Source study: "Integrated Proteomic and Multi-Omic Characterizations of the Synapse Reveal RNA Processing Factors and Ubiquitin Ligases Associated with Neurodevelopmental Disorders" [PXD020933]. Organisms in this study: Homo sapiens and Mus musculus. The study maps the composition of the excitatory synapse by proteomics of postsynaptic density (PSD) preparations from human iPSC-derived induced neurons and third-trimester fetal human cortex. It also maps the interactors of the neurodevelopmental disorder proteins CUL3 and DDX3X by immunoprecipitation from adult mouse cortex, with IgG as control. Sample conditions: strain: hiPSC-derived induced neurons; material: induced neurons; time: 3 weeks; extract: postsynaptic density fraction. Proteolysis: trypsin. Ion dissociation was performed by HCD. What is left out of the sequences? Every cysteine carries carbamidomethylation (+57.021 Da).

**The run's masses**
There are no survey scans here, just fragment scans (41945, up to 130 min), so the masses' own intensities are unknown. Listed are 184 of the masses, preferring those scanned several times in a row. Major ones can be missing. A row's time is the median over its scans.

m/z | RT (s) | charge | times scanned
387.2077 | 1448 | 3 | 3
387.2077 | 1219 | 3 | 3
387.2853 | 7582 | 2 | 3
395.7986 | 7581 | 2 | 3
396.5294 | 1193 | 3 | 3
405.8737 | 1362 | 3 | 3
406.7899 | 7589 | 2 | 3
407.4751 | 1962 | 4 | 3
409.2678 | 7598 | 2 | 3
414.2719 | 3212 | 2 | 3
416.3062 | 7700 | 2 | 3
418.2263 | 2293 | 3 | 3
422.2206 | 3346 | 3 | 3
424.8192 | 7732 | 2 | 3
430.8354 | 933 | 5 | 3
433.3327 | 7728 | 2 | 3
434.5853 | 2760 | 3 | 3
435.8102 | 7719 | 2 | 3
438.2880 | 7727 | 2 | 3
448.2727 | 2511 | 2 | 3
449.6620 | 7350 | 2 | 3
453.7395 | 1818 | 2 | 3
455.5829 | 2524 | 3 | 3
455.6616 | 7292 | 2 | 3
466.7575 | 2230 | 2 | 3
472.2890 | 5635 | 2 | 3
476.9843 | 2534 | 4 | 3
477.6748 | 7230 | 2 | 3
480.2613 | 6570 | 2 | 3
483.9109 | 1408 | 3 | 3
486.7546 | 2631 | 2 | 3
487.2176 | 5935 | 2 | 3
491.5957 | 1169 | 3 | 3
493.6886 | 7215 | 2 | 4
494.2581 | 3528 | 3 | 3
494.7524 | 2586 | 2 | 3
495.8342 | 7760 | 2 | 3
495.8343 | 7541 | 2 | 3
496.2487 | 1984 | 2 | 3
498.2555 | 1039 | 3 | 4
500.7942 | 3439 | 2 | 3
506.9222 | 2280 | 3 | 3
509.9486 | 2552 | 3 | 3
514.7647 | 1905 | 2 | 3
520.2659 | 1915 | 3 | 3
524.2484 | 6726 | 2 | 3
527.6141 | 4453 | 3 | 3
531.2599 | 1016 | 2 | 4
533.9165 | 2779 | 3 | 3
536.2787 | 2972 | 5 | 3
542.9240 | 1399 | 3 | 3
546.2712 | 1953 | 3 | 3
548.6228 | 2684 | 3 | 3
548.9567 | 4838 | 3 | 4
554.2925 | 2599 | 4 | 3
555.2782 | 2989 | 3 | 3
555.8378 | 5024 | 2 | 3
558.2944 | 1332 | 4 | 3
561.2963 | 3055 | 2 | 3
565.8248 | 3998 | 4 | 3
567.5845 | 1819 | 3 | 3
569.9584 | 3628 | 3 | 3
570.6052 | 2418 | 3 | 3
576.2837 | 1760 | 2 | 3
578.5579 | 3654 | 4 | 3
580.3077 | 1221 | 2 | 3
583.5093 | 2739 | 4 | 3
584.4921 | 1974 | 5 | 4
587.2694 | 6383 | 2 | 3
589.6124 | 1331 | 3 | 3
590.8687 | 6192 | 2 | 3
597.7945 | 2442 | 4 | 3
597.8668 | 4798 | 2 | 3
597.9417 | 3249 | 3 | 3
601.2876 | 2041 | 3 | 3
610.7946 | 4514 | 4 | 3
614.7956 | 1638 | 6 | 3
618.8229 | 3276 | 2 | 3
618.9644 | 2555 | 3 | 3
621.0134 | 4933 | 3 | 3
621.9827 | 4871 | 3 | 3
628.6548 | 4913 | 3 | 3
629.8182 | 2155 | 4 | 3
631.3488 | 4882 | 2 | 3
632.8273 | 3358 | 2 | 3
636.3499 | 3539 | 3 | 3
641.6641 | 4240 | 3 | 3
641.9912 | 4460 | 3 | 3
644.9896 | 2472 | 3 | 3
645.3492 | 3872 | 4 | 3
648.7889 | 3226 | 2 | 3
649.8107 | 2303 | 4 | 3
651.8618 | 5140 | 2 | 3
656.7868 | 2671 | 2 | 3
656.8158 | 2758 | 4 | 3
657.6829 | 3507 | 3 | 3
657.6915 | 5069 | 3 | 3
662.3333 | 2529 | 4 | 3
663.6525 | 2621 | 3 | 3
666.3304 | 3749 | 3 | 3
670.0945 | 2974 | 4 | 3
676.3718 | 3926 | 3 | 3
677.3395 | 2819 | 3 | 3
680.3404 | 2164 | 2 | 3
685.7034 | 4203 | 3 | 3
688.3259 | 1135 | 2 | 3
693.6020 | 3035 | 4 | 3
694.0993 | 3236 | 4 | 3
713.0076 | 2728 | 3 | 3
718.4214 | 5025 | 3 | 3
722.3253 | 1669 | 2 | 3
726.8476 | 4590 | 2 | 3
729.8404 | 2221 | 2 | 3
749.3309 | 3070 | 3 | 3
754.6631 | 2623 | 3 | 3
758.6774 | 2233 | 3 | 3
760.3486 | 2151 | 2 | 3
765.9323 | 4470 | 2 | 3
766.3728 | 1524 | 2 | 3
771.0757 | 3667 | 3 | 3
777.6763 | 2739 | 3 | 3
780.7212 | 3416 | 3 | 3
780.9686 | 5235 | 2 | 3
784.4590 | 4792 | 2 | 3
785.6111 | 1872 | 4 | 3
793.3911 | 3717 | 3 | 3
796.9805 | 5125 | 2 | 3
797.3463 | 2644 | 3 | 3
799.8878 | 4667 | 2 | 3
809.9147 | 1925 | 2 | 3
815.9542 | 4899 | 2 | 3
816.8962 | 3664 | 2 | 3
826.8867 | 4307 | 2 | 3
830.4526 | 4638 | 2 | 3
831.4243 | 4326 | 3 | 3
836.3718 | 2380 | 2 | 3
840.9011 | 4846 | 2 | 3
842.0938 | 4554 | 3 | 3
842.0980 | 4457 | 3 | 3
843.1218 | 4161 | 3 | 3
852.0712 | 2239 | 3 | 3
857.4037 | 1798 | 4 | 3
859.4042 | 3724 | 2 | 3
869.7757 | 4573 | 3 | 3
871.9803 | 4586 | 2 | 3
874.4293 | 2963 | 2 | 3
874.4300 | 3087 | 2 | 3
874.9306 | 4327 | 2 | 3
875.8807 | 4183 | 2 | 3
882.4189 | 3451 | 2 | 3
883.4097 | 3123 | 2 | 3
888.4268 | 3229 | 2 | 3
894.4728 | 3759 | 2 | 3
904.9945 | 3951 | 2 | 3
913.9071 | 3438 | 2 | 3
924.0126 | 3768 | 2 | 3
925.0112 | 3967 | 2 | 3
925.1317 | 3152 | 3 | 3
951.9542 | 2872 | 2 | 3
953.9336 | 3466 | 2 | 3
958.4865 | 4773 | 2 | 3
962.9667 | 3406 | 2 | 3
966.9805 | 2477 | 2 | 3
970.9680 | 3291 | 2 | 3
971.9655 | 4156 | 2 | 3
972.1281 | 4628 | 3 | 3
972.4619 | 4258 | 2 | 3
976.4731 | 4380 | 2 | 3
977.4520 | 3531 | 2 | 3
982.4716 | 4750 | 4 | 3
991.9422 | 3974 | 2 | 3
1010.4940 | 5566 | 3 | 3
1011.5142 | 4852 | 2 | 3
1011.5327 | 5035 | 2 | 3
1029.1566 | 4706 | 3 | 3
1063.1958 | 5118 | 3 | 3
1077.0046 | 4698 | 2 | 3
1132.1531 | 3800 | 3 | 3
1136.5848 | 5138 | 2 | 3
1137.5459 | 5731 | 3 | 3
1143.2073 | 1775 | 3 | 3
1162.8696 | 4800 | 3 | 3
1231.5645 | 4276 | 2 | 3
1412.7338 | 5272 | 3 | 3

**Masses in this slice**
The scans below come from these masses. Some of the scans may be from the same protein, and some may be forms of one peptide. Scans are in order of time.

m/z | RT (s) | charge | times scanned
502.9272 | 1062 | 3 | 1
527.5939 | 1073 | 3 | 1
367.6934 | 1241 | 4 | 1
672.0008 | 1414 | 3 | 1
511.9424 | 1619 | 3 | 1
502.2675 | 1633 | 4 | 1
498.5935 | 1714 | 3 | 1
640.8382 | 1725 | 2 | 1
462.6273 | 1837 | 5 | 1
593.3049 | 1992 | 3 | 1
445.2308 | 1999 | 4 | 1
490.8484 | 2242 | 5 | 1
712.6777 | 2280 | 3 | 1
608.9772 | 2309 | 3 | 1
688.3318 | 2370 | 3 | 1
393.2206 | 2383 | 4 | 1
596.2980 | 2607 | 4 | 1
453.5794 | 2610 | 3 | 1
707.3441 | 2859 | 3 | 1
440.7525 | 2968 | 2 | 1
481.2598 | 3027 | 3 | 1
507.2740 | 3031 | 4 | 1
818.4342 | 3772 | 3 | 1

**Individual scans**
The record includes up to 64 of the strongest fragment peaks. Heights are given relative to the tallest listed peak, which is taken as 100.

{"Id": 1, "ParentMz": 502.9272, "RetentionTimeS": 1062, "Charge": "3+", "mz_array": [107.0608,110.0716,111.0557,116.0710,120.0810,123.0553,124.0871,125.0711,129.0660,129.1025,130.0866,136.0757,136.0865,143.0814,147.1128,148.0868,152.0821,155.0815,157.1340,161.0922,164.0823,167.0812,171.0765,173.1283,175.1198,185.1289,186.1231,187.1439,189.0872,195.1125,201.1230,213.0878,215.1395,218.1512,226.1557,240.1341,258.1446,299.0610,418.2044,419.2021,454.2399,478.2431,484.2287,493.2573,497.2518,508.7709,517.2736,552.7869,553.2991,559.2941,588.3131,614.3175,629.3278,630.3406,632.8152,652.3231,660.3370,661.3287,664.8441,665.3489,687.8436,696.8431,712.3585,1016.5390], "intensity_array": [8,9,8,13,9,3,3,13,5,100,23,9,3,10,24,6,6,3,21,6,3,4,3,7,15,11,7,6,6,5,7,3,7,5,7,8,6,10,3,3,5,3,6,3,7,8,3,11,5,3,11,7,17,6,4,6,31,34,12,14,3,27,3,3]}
Best match: LAGM(+15.99)TPVREESTAK isolated at M+1
Match probability: 99%
Source protein: G protein-regulated inducer of neurite outgrowth 3 (GPRIN3, Q6ZVF9)
Ions assigned: 129.1025 y1-H2O+, 661.3287 y12++, 696.8431 y13++, 147.1128 y1+, 130.0866 y1-NH3+, 157.1340 a2+, 629.3278 y12-CH4SO++, 665.3489 y13-CH4SO++ isotope, 664.8441 y13-CH4SO++, 185.1289 b2+, 508.7709 y9++, 201.1230 y2-NH3+, 652.3231 y12-H2O++, 218.1512 y2+, 632.8152 y11++, 687.8436 y13-H2O++, 559.2941 y10++, 1016.5390 y9+

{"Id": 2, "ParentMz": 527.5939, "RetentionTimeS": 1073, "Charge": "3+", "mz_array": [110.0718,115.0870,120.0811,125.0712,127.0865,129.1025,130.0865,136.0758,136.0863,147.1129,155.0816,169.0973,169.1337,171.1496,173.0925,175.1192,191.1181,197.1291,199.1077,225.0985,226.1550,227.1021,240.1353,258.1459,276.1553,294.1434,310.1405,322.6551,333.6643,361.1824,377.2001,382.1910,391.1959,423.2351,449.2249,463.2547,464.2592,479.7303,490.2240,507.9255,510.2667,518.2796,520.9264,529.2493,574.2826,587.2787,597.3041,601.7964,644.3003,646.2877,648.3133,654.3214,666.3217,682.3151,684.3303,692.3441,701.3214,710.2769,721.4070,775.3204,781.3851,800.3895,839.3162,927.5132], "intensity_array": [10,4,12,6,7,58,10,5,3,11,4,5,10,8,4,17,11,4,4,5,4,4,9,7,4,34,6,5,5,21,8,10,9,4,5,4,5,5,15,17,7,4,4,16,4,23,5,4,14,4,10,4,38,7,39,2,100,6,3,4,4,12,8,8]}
Best match: VVSHSSSPVGGPEGER
Match probability: 99%
Source protein: G protein-regulated inducer of neurite outgrowth 3 (GPRIN3, Q6ZVF9)
Ions assigned: 701.3214 y7+, 684.3303 b7+, 666.3217 b7-H2O+, 294.1434 y5++, 587.2787 y5+, 361.1824 y3+, 175.1192 y1+, 490.2240 y4+, 644.3003 y6+, 800.3895 y8+, 169.1337 PV-CO internal, 110.0718 Imm-H, 382.1910 b8-H2O++, 391.1959 b8++, 171.1496 a2+, 127.0865 GP-CO internal, 510.2667 b5+, 449.2249 y9++, 322.6551 y6++, 597.3041 b6+, 225.0985 SH internal, 333.6643 b7-H2O++, 781.3851 b8+, 155.0816 GP internal, 227.1021 PE internal, 601.7964 b13-H2O++, 423.2351 b4+, 197.1291 PV internal, 199.1077 PE-CO internal

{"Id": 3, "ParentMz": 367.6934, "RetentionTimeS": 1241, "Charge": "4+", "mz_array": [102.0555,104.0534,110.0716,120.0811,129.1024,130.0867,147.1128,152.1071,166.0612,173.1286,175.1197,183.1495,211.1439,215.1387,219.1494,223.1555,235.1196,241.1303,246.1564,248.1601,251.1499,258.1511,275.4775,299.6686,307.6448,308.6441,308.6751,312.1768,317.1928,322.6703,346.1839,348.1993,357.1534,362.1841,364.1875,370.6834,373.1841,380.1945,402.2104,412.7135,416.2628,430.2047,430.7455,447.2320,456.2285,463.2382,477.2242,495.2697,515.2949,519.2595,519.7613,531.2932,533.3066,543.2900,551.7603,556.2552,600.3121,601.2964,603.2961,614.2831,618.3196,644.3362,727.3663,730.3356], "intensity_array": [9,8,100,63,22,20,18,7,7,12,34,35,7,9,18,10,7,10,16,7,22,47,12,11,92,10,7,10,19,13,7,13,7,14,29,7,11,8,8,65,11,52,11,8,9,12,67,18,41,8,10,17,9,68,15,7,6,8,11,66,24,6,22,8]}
Best match: TRDGLTPLHCAAR
Match probability: 99%
Source protein: Ankyrin-2 (ANK2, Q01484)
Ions assigned: 110.0716 Imm-H, 307.6448 y5++, 543.2900 b5+, 477.2242 y4+, 614.2831 y5+, 412.7135 y7++, 430.2047 b4+, 515.2949 a5+, 183.1495 PL-CO internal, 175.1197 y1+, 364.1875 y6++, 727.3663 y6+, 251.1499 LH internal, 317.1928 y3+, 246.1564 y2+, 322.6703 b6++, 275.4775 y7+++, 463.2382 y8++, 373.1841 b3+, 603.2961 b11-NH3++, 241.1303 b2-NH3+, 223.1555 LH-CO internal, 215.1387 LT internal, 402.2104 a4+, 211.1439 PL internal, 644.3362 b6+

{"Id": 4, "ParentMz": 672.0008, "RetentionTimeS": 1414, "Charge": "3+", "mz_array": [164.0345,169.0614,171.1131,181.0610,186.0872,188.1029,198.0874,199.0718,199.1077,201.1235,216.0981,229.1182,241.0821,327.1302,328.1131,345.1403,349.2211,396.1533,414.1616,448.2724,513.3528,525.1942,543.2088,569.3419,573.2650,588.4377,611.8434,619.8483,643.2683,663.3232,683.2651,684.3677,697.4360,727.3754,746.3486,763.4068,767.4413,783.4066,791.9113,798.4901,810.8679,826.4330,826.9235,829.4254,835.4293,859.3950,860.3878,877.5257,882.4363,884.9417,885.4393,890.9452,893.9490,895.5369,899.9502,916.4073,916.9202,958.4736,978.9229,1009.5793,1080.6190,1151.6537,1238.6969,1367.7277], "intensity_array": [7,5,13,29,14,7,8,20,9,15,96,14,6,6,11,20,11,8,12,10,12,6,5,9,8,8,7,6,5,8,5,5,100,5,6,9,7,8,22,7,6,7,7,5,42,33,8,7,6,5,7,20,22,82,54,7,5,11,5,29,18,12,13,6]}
Best match: SQESGGTESAANPTPSPIRK
Match probability: 99%
Source protein: G protein-regulated inducer of neurite outgrowth 3 (GPRIN3, Q6ZVF9)
Ions assigned: 697.4360 y6+, 216.0981 b2+, 895.5369 y8+, 899.9502 y18++, 835.4293 y17++, 1009.5793 y9+, 791.9113 y16++, 890.9452 y18-H2O++, 345.1403 b3+, 199.0718 b2-NH3+, 1080.6190 y10+, 186.0872 AN internal, 171.1131 PT-CO internal, 1238.6969 y12+, 414.1616 b4-H2O+, 1151.6537 y11+, 513.3528 y4+, 328.1131 b3-NH3+, 349.2211 y6++, 448.2724 y8++, 763.4068 y15++, 199.1077 PT internal, 198.0874 b2-H2O+, 783.4066 y16-NH3++, 798.4901 y7+, 188.1029 a2+, 826.9235 y17-NH3++, 877.5257 y8-H2O+, 1367.7277 y13+, 619.8483 y12++, 327.1302 b3-H2O+, 684.3677 y13++

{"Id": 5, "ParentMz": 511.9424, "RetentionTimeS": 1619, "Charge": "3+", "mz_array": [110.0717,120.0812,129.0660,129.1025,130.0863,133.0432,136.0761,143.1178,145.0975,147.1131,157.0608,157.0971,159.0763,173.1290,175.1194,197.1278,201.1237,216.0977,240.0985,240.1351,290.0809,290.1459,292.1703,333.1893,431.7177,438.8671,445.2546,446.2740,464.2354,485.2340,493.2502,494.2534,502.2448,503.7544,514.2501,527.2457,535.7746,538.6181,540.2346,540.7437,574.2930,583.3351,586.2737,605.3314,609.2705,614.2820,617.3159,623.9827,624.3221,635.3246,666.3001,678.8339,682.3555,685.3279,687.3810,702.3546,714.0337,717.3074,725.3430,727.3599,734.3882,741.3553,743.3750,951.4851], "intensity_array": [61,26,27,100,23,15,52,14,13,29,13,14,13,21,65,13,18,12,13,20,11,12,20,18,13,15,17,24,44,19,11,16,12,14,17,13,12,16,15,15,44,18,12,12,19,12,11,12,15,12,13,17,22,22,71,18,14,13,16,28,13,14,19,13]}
Best match: no confident match

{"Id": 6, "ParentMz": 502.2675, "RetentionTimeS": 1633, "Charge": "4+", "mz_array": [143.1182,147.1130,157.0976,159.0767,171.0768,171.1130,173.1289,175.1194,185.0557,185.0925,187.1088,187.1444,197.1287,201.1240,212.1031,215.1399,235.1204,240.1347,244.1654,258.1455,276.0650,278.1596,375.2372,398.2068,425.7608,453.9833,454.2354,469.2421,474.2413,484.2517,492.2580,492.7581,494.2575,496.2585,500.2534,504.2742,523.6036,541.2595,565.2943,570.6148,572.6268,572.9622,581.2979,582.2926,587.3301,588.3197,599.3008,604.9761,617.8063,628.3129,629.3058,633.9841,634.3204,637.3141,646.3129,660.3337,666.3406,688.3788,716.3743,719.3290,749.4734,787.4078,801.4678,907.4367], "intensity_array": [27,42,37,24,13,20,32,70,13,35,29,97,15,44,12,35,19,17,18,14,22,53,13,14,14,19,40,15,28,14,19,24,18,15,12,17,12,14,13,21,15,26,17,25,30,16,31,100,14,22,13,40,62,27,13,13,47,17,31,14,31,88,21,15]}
Best match: no confident match

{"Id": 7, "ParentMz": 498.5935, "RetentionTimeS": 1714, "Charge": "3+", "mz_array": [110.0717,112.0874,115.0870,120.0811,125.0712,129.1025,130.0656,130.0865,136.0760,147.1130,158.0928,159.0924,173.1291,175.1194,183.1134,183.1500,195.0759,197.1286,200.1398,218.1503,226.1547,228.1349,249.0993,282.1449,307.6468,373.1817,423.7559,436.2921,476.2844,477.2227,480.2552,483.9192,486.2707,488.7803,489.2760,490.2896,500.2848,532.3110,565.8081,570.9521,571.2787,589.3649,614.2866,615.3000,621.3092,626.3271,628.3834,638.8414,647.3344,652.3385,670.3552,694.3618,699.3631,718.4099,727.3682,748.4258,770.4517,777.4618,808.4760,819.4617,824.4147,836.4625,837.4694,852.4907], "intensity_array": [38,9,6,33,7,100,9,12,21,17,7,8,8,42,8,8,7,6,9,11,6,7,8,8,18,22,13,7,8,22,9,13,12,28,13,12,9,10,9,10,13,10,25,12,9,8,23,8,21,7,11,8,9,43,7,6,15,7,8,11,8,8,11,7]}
Best match: unassigned

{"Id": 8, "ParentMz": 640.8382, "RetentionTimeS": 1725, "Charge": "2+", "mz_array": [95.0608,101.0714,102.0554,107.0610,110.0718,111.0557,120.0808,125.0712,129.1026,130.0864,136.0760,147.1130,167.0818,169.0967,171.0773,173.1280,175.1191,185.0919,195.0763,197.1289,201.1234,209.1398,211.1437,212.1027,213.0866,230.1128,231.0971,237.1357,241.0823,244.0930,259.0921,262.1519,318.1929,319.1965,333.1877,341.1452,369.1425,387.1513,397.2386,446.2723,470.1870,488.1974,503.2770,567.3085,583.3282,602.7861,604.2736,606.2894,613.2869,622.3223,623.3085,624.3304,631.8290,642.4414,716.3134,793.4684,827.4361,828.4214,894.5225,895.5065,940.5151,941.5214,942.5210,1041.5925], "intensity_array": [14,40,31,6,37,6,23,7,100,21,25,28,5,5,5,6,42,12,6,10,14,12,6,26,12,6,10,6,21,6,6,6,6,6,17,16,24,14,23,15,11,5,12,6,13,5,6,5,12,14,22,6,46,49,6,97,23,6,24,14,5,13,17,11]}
Best match: EEQTPLHIASR
Match probability: 90%
Source protein: Ankyrin-2 (ANK2, Q01484)
Ions assigned: 793.4684 y7+, 631.8290 prec-H2O++, 175.1191 y1+, 101.0714 Imm-Q, 110.0718 Imm-H, 102.0554 a1+, 212.1027 QT-H2O internal, 369.1425 b3-H2O+, 894.5225 y8+, 397.2386 y7++, 241.0823 b2-H2O+, 333.1877 y3+, 446.2723 y4+, 387.1513 b3+, 583.3282 y5+, 503.2770 y9-NH3++, 470.1870 b4-H2O+, 231.0971 a2+, 259.0921 b2+, 567.3085 y10-H2O++, 230.1128 QT internal, 262.1519 y2+, 211.1437 PL internal, 488.1974 b4+

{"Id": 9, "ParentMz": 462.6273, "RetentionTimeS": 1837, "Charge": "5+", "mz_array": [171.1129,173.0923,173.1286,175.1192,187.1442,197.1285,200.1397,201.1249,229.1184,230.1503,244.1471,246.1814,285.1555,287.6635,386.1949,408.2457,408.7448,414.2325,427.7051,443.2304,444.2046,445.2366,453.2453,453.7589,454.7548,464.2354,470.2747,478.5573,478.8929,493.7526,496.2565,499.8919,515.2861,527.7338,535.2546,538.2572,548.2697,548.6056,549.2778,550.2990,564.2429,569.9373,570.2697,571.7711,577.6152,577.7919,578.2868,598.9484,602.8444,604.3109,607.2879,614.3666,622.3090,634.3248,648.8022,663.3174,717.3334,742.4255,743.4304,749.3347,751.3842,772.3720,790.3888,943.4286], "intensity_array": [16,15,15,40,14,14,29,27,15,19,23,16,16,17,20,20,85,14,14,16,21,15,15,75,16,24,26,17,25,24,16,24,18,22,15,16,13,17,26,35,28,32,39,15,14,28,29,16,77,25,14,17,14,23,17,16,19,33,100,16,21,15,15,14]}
Best match: TKN(+0.98)GLSPLHM(+15.99)AAQGDHVECVK
Match probability: 95%
Source protein: Ankyrin-2 (ANK2, Q01484)
Ions assigned: 570.2697 y15+++ isotope, 569.9373 y15+++, 499.8919 y13+++, 634.3248 y5+, 527.7338 y9-NH3++, 386.1949 y6++, 717.3334 y13-CH4SO++, 230.1503 b2+, 515.2861 b5+, 598.9484 y16+++, 246.1814 y2+, 749.3347 y13++, 535.2546 y4+, 571.7711 y10++, 173.0923 b3++, 943.4286 y8+, 607.2879 y11++

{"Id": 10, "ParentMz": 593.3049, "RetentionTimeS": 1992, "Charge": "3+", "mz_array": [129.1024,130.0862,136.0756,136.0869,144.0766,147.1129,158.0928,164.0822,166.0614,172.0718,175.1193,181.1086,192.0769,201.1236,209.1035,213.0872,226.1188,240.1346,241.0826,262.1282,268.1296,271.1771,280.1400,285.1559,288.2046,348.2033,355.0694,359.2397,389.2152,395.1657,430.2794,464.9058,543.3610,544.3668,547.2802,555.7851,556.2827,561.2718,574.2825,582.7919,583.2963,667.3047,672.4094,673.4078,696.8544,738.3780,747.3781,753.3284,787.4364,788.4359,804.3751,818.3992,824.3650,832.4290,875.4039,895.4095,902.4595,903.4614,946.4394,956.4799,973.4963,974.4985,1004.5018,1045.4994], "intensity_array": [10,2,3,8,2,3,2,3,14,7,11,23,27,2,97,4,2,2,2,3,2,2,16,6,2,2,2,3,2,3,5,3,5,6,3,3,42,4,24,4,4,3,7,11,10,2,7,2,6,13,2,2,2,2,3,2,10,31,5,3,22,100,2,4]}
Best match: NGLTPLHVAAHYDNQK
Match probability: 90%
Source protein: Ankyrin-2 (ANK2, Q01484)
Ions assigned: 696.8544 y12++, 129.1024 y1-H2O+, 747.3781 y13++, 172.0718 b2+, 285.1559 b3+, 946.4394 y8+, 1045.4994 y9+, 667.3047 y5+, 147.1129 y1+, 875.4039 y7+, 136.0756 Imm-Y, 130.0862 y1-NH3+, 738.3780 y13-H2O++, 144.0766 a2+, 832.4290 y15++, 389.2152 y3+, 268.1296 b3-NH3+

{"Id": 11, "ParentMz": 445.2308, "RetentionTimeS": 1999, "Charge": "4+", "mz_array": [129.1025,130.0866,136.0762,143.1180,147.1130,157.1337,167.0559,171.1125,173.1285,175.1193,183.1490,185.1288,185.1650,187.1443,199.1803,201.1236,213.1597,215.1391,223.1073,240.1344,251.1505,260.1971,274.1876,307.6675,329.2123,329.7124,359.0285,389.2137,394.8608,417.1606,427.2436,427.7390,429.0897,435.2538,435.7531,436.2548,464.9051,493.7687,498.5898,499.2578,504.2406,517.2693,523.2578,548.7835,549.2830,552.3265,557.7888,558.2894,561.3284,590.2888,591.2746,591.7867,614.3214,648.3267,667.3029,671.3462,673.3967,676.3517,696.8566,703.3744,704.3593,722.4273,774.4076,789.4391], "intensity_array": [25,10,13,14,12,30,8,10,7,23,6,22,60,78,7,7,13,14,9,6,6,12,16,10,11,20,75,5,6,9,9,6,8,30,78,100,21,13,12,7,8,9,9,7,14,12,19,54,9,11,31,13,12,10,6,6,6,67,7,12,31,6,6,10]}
The same neutral mass as scan 10, in a different charge state and at about the same time. The peaks in common include that scan's y1+, y3+, y5+ and y12++.
Best match: NGLTPLHVAAHYDNQK
Match probability: 90%
Source protein: Ankyrin-2 (ANK2, Q01484)
Ions assigned: 129.1025 y1-H2O+, 464.9051 y12+++, 591.7867 y10++, 136.0762 Imm-Y, 498.5898 y13+++, 147.1130 y1+, 648.3267 y11++, 130.0866 y1-NH3+, 523.2578 y9++, 504.2406 y4+, 696.8566 y12++, 667.3029 y5+, 394.8608 y10+++, 389.2137 y3+

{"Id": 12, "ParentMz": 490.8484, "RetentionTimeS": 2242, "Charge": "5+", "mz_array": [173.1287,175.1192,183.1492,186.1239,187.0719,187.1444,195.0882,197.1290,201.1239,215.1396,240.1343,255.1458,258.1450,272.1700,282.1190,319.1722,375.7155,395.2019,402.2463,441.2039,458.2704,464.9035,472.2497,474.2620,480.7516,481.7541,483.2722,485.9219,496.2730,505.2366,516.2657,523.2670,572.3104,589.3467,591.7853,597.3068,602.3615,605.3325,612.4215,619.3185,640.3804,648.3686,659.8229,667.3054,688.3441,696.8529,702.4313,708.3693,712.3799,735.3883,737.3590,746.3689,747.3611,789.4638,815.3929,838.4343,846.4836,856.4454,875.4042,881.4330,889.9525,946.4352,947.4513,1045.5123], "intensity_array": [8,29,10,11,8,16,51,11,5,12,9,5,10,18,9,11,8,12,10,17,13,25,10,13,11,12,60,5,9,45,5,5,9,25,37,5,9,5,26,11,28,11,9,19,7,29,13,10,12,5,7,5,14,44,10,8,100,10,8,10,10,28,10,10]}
Compared with scan 11, this peptide measures about 672.31 Da heavier. The peaks in common include that scan's y5+, y9++, y10++, y12++ and y12+++.
Best match: AAADSAGKN(+0.98)GLTPLHVAAHYDNQK
Match probability: 80%
Source protein: Ankyrin-2 (ANK2, Q01484), if the peptide is right
Ions assigned: 591.7853 y10++, 696.8529 y12++, 946.4352 y8+, 589.3467 PLHVAA internal, 464.9035 y12+++, 667.3054 y5+, 186.1239 a3+, 1045.5123 y9+, 258.1450 y2-NH3+, 889.9525 y16++, 881.4330 y16-NH3++, 875.4042 y7+, 688.3441 y12-NH3++, 523.2670 y9++, 746.3689 y21+++

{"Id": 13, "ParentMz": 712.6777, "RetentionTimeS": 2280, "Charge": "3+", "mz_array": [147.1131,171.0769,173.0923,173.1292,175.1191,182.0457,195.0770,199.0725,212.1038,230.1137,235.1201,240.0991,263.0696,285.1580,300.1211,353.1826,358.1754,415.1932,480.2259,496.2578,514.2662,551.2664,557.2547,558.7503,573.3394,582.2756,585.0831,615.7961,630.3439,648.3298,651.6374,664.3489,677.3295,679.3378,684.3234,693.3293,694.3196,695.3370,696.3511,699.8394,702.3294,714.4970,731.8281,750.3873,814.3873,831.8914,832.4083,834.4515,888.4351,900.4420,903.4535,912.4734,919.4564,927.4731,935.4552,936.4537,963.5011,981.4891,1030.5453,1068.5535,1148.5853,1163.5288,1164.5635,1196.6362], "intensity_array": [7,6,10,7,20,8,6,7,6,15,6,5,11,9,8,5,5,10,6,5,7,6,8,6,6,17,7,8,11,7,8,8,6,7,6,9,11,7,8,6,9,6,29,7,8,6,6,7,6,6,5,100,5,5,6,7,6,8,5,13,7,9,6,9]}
Best match: TATSLSLPSDPM(+15.99)GDSSPGSGKK
Match probability: 90%
Source protein: G protein-regulated inducer of neurite outgrowth 3 (GPRIN3, Q6ZVF9)
Ions assigned: 731.8281 y15++, 582.2756 y12++, 173.0923 b2+, 1163.5288 y12+, 147.1131 y1+, 831.8914 y17++, 888.4351 y18++, 573.3394 y6+, 919.4564 y10+
Looks chimeric with: TQQGVPGQPMNLR/2 at m/z 713.37, with 175.1191 y1+, 230.1137 b2+, 358.1754 b3+, 415.1932 b4+, 514.2662 b5+, 630.3439 y5+, 912.4734 y8+, 1196.6362 y11+

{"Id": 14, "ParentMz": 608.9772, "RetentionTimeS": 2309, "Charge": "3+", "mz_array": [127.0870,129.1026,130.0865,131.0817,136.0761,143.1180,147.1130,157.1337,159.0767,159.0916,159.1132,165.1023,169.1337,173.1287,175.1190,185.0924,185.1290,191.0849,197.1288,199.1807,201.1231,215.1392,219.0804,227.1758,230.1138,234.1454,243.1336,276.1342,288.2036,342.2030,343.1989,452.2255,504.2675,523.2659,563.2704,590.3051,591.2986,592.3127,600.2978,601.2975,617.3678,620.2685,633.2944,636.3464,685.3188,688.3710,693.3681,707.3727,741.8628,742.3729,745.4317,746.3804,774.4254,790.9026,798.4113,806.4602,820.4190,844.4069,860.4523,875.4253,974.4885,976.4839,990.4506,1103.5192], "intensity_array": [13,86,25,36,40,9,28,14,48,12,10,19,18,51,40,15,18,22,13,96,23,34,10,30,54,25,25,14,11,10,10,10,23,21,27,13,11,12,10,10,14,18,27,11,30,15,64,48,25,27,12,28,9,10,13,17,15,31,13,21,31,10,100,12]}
Best match: SAALLLQN(+0.98)DHNADVQSK
Match probability: 30%
Alternative assignments: SAALLLQNDHN(+0.98)ADVQSK (20%); SAALLLQ(+0.98)NDHNADVQSK (15%); SAALLLQNDHNADVQ(+0.98)SK (15%)
Source protein: Ankyrin-2 (ANK2, Q01484)
Ions assigned, taking the likeliest candidate: 129.1026 y1-H2O+, 230.1138 b3+, 159.0767 b2+, 131.0817 a2+, 685.3188 y12++, 147.1130 y1+, 130.0865 y1-NH3+, 741.8628 y13++, 234.1454 y2+, 620.2685 y11-NH3++, 798.4113 y14++, 343.1989 b4+

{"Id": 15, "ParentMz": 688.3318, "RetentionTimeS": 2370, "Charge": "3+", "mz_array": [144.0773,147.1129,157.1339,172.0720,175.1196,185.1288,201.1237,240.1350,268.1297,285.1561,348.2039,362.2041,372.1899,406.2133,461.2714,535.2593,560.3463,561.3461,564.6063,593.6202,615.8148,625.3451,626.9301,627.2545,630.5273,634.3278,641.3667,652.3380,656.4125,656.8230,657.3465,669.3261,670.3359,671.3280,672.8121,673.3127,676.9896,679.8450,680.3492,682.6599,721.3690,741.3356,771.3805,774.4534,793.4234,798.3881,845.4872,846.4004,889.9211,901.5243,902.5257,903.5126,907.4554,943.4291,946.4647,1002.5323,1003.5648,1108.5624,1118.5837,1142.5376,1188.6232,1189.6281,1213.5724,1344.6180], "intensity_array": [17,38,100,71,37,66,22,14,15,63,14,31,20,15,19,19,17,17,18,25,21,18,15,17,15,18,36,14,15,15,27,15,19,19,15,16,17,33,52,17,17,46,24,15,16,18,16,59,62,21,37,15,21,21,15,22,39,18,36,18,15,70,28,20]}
Compared with scan 9, this peptide measures about 246.13 Da lighter. Shared peaks include scan 9's y4+, y5+ and y8+.
Best match: NGLSPLHMAAQGDHVECVK
Match probability: 99%
Source protein: Ankyrin-2 (ANK2, Q01484)
Ions assigned: 172.0720 b2+, 285.1561 b3+, 889.9211 y16++, 846.4004 y15++, 741.3356 y13++, 147.1129 y1+, 1213.5724 y11+, 593.6202 y16+++, 771.3805 y6+, 943.4291 y8+, 1344.6180 y12+, 372.1899 b4+, 535.2593 y4+, 1142.5376 y10+, 634.3278 y5+, 682.6599 prec-NH3+++, 144.0773 a2+, 673.3127 y12++ isotope, 672.8121 y12++, 268.1297 y4++, 406.2133 y3+, 946.4647 y17++, 348.2039 PLH internal

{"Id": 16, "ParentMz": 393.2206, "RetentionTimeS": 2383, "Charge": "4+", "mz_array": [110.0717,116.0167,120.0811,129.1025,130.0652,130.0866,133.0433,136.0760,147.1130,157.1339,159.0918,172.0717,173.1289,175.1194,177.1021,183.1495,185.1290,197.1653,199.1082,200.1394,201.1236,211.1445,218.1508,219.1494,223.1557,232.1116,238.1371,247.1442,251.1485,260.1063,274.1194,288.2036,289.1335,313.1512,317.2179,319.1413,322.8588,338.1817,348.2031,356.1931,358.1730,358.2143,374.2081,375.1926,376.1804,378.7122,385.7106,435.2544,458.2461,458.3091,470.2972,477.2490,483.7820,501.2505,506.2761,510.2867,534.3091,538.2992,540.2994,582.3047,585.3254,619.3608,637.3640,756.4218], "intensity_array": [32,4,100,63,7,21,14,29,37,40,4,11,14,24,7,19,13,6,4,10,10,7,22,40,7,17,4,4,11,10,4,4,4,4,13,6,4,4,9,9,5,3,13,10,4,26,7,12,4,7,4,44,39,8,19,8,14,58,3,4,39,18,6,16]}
Best match: ALNGFTPLHIACKK
Match probability: 99%
Source protein: Ankyrin-2 (ANK2, Q01484) (or a close relative)
Ions assigned: 120.0811 Imm-F, 129.1025 y1-H2O+, 157.1339 a2+, 483.7820 y8++, 147.1130 y1+, 110.0717 Imm-H, 378.7122 y6++, 130.0866 y1-NH3+, 506.2761 y4+, 619.3608 y5+, 756.4218 y6+, 534.3091 y9++, 133.0433 Imm-C(cam), 185.1290 b2+, 435.2544 y7++, 356.1931 b4+, 348.2031 PLH internal, 319.1413 NGF internal, 338.1817 b4-H2O+, 322.8588 y8+++

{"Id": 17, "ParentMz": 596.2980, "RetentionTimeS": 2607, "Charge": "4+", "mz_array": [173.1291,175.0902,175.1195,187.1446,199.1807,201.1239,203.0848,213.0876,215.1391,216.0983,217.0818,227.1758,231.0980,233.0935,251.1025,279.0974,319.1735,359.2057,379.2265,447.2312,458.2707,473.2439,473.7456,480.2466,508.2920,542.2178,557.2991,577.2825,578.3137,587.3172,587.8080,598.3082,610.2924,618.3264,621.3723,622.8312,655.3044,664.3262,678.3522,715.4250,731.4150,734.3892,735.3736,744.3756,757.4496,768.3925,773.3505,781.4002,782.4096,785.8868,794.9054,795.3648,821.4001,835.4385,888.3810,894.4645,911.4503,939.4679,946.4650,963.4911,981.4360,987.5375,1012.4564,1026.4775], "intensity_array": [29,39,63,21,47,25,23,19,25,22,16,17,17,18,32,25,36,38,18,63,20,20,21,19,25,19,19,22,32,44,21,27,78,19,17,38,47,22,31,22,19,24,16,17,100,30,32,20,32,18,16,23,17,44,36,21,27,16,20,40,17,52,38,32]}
Best match: FKEASTMTNQAESEIKEVPSR
Match probability: 90%
Source protein: G protein-regulated inducer of neurite outgrowth 3 (GPRIN3, Q6ZVF9)
Ions assigned: 175.1195 y1+, 587.3172 y5+, 622.8312 y11++, 359.2057 y3+, 578.3137 y10-H2O++, 678.3522 y12-NH3++, 795.3648 b7+, 664.3262 b6+, 458.2707 y4+, 785.8868 y14-NH3++, 735.3736 y13-NH3++
Looks chimeric with: STHSELLEDYYQSGR/3 at m/z 595.61, with 319.1735 y3+, 447.2312 y4+, 610.2924 y5+, 655.3044 b6+, 768.3925 b7+, 1012.4564 b9+

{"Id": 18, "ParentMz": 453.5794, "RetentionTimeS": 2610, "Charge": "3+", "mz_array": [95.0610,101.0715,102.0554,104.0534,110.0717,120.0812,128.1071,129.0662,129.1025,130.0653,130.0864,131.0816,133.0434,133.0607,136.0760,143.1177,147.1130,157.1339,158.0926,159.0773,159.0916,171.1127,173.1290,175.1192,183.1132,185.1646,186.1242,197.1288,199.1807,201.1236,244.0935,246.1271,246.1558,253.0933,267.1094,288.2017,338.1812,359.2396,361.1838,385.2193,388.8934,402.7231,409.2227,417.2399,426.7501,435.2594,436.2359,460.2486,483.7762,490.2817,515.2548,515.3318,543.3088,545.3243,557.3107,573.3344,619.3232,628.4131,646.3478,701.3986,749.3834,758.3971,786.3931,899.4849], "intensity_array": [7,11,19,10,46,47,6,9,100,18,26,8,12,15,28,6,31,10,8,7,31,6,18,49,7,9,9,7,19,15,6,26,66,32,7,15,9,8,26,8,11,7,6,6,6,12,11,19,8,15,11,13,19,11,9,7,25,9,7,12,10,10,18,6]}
Best match: CLLRN(+0.98)GALVDAR
Match probability: 90%
Source protein: Ankyrin-2 (ANK2, Q01484)
Ions assigned: 246.1558 y2+, 175.1192 y1+, 246.1271 a2+, 361.1838 y3+, 460.2486 y4+, 543.3088 b4+, 786.3931 b7+, 701.3986 y7+, 133.0434 a1+, 758.3971 a7+, 158.0926 y1-NH3+, 385.2193 LRN(+0.98) internal, 573.3344 y5+, 244.0935 N(+0.98)GA internal, 899.4849 b8+

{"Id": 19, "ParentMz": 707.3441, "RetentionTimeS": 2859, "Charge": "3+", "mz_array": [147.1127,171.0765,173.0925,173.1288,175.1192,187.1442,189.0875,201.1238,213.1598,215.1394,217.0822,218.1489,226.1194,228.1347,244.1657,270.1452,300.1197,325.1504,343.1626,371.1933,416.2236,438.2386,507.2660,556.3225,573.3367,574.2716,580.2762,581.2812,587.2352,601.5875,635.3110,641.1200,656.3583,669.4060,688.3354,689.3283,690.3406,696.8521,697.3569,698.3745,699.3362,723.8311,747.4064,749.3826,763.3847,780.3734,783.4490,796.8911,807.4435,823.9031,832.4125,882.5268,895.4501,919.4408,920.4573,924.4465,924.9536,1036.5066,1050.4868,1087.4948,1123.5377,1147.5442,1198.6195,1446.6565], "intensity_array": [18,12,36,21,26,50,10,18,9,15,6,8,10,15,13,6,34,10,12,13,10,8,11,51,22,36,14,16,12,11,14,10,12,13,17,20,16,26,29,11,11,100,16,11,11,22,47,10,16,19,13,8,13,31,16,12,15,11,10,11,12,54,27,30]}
Relative to scan 13, this peptide measures about 16.00 Da lighter. Recurring here: scan 13's b2+, y1+, y6+ and y10+. Moved by the same mass, divided by the ion's charge: that scan's y12+ to 1147.5442, y12++ to 574.2716, y15++ to 723.8311.
Best match: TATSLSLPSDPMGDSSPGSGKK
Match probability: 90%
Source protein: G protein-regulated inducer of neurite outgrowth 3 (GPRIN3, Q6ZVF9)
Ions assigned: 723.8311 y15++, 1147.5442 y12+, 173.0925 b2+, 574.2716 y12++, 300.1197 PSD internal, 919.4408 y10+, 1446.6565 y15+, 573.3367 y6+, 780.3734 y16++, 147.1127 y1+, 747.4064 y8+, 343.1626 b4-H2O+, 656.3583 b7-H2O+, 1050.4868 y11+
Looks chimeric with: TLSDNVNLPQGVR/2 at m/z 706.88, with 175.1192 y1+, 215.1394 b2+, 556.3225 y5+, 669.4060 y6+, 783.4490 y7+, 1198.6195 y11+

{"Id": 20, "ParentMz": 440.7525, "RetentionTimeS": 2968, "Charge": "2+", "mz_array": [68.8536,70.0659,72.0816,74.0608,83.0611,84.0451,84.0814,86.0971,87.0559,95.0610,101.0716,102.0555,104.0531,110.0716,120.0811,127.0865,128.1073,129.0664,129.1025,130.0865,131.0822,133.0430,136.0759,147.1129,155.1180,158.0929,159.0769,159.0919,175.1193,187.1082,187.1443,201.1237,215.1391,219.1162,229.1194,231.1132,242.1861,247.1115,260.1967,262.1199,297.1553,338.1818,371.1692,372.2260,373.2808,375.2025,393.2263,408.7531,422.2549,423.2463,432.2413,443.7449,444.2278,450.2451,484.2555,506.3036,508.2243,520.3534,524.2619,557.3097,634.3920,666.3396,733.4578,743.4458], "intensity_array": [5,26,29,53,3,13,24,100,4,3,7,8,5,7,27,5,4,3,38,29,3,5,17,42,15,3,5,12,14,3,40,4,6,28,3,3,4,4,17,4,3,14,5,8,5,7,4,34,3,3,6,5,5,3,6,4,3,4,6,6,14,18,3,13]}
Best match: M(+15.99)VNFLLK
Match probability: 99%
Source protein: Ankyrin-2 (ANK2, Q01484)
Ions assigned: 86.0971 Imm-L/I, 147.1129 y1+, 129.1025 y1-H2O+, 408.7531 prec-CH4SO++, 130.0865 y1-NH3+, 72.0816 Imm-V, 219.1162 a2+, 120.0811 Imm-F, 84.0814 Imm-K-NH3, 260.1967 y2+, 634.3920 y5+, 375.2025 NFL internal, 432.2413 prec-NH3++, 557.3097 b5-CH4SO+, 444.2278 b4-CH4SO+, 104.0531 Imm-M, 373.2808 y3+, 247.1115 b2+, 520.3534 y4+, 87.0559 Imm-N, 242.1861 y2-H2O+, 733.4578 y6+, 508.2243 b4+, 297.1553 b3-CH4SO+

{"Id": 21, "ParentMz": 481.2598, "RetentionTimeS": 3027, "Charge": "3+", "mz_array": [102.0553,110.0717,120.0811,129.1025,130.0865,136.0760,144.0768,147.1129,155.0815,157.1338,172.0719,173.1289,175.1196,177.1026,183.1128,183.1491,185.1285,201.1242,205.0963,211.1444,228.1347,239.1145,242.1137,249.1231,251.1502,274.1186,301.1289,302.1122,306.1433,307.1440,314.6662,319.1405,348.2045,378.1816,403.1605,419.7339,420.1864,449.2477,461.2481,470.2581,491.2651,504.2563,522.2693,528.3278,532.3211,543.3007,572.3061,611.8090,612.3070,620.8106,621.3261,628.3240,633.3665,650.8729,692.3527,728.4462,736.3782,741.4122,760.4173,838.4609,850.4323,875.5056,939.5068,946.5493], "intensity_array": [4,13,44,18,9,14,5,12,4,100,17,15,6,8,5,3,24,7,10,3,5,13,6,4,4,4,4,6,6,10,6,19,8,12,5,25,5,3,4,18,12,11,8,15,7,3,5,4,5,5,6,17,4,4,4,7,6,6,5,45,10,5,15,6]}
Against scan 16, the neutral mass is about 128.10 Da lighter. Recurring here: scan 16's b2+ and y1+. Shifted by that mass, divided by the ion's charge: that scan's y4+ to 378.1816 (y3+ here), y5+ to 491.2651 (y4+ here), y6+ to 628.3240 (y5+ here), y6++ to 314.6662 (y5++ here), y8++ to 419.7339 (y7++ here).
Best match: ALNGFTPLHIACK
Match probability: 99%
Source protein: Ankyrin-2 (ANK2, Q01484) (or a close relative)
Ions assigned: 157.1338 a2+, 838.4609 y7+, 120.0811 Imm-F, 419.7339 y7++, 185.1285 b2+, 319.1405 NGF internal, 470.2581 y8++, 129.1025 y1-H2O+, 628.3240 y5+, 172.0719 NG internal, 939.5068 y8+, 110.0717 Imm-H, 378.1816 y3+, 147.1129 y1+, 491.2651 y4+, 205.0963 GF internal, 307.1440 y2+, 130.0865 y1-NH3+, 348.2045 PLH internal, 177.1026 GF-CO internal, 532.3211 PLHIA internal, 314.6662 y5++, 741.4122 y6+, 306.1433 GFT internal, 620.8106 y11-NH3++, 228.1347 LN internal, 144.0768 NG-CO internal, 572.3061 y10++, 420.1864 NGFT internal, 251.1502 LH internal, 461.2481 y8-H2O++, 692.3527 PLHIAC internal, 249.1231 FT internal, 211.1444 PL internal, 183.1491 PL-CO internal, 449.2477 TPLH internal
Looks chimeric with: THPSVVPGSIAFSLPQRK/4 at m/z 481.02, with 239.1145 b2+, 522.2693 b5+, 528.3278 y4+, 728.4462 y6+, 875.5056 y7+, 946.5493 y8+

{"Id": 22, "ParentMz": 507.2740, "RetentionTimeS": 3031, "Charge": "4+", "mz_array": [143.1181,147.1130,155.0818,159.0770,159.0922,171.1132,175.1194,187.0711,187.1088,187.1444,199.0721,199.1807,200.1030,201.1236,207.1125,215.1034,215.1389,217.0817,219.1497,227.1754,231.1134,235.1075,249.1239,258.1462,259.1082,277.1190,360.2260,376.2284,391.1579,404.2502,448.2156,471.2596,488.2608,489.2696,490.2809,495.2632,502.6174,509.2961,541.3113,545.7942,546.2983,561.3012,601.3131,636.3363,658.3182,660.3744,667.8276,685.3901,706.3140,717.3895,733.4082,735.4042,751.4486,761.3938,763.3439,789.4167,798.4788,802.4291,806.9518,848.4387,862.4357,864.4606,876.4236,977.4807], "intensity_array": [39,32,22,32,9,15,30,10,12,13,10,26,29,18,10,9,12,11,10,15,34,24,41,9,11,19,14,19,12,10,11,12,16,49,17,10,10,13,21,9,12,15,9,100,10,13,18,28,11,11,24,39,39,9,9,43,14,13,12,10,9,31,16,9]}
Best match: GAAVDFTARN(+0.98)GITPLHVASK
Match probability: 80%
Source protein: Ankyrin-2 (ANK2, Q01484), if the peptide is right
Ions assigned: 489.2696 y14+++, 751.4486 y7+, 147.1130 y1+, 864.4606 y16++, 200.1030 b3+, 733.4082 y14++, 541.3113 y5+, 376.2284 y7++, 806.9518 y15++, 404.2502 y4+, 258.1462 VAS internal

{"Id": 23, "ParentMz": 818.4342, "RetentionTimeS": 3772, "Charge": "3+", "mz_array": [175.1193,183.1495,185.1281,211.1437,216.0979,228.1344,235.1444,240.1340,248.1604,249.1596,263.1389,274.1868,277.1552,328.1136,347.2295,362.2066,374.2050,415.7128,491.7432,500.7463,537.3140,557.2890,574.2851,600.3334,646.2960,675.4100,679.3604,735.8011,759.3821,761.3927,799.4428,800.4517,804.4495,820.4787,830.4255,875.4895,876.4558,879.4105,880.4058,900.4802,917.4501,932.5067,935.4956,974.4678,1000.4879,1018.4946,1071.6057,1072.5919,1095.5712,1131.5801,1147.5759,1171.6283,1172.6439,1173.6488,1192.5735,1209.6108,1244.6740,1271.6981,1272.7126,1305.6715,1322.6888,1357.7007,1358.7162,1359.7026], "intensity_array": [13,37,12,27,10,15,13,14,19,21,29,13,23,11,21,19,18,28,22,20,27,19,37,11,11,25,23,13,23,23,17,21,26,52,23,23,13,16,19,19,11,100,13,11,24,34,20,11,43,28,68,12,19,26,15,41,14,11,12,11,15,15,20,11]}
Best match: KNQM(+15.99)QIASTLLNYGAETNIVTK
Match probability: 99%
Source protein: Ankyrin-2 (ANK2, Q01484)
Ions assigned: 932.5067 y9+, 1095.5712 y10+, 1209.6108 y11+, 1018.4946 b9+, 415.7128 b7++, 1131.5801 b10+, 804.4495 y7+, 675.4100 y6+, 1000.4879 b9-H2O+, 830.4255 b7+, 875.4895 y8+, 759.3821 b6+, 761.3927 b13++, 347.2295 y3+, 1358.7162 b12+, 500.7463 b9-H2O++, 557.2890 b10-H2O++, 248.1604 y2+, 228.1344 LN internal, 1192.5735 y11-NH3+, 1322.6888 y12+, 1244.6740 b11+, 185.1281 IA internal, 646.2960 b5+, 1305.6715 y12-NH3+, 917.4501 b8+, 216.0979 TN internal
Looks chimeric with: IYPLPDDPSVPAPPR/2 at m/z 817.44, with 175.1193 y1+, 277.1552 b2+, 374.2050 b3+, 537.3140 y5+, 935.4956 y9+, 1147.5759 y11+

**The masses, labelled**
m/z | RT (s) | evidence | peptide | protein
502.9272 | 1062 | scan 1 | LAGM(+15.99)TPVREESTAK isolated at M+1 | GPRIN3
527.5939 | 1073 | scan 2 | VVSHSSSPVGGPEGER | GPRIN3
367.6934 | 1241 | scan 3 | TRDGLTPLHCAAR | ANK2
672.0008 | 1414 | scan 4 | SQESGGTESAANPTPSPIRK | GPRIN3
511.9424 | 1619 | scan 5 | unknown | -
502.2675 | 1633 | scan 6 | unknown | -
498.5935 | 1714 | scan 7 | unknown | -
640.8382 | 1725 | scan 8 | EEQTPLHIASR | ANK2
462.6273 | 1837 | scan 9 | TKN(+0.98)GLSPLHM(+15.99)AAQGDHVECVK | ANK2
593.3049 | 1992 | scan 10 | NGLTPLHVAAHYDNQK | ANK2
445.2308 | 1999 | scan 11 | NGLTPLHVAAHYDNQK | ANK2
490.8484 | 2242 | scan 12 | AAADSAGKN(+0.98)GLTPLHVAAHYDNQK (uncertain) | ANK2, if the peptide is right
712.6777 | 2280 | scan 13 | TATSLSLPSDPM(+15.99)GDSSPGSGKK | GPRIN3
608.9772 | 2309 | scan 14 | SAALLLQN(+0.98)DHNADVQSK (site uncertain) | ANK2
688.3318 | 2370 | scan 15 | NGLSPLHMAAQGDHVECVK | ANK2
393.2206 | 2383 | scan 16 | ALNGFTPLHIACKK | ANK2 (or a close relative)
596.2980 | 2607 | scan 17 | FKEASTMTNQAESEIKEVPSR | GPRIN3
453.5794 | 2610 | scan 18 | CLLRN(+0.98)GALVDAR | ANK2
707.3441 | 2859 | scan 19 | TATSLSLPSDPMGDSSPGSGKK | GPRIN3
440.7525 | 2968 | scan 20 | M(+15.99)VNFLLK | ANK2
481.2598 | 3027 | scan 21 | ALNGFTPLHIACK | ANK2 (or a close relative)
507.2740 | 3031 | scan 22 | GAAVDFTARN(+0.98)GITPLHVASK (uncertain) | ANK2, if the peptide is right
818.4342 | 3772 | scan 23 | KNQM(+15.99)QIASTLLNYGAETNIVTK | ANK2

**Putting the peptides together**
- Scans 1, 2, 4, 13, 17 and 19: 5 peptides of G protein-regulated inducer of neurite outgrowth 3 (GPRIN3, Q6ZVF9). These scans cover residues 208-223, 295-315, 440-453, 568-587 and 601-622 of its 776 residues.
- Scans 3, 8, 9, 10, 11, 14, 15, 16, 18, 20, 21 and 23: 11 peptides of Ankyrin-2 (ANK2, Q01484). These scans cover residues 207-223, 296-308, 329-349, 395-408, 482-493, 496-506, 595-610, 639-660 and 743-749 of its 3957 residues. 2 of the peptides could also come from a close relative. Scans 12 and 22 may belong here too.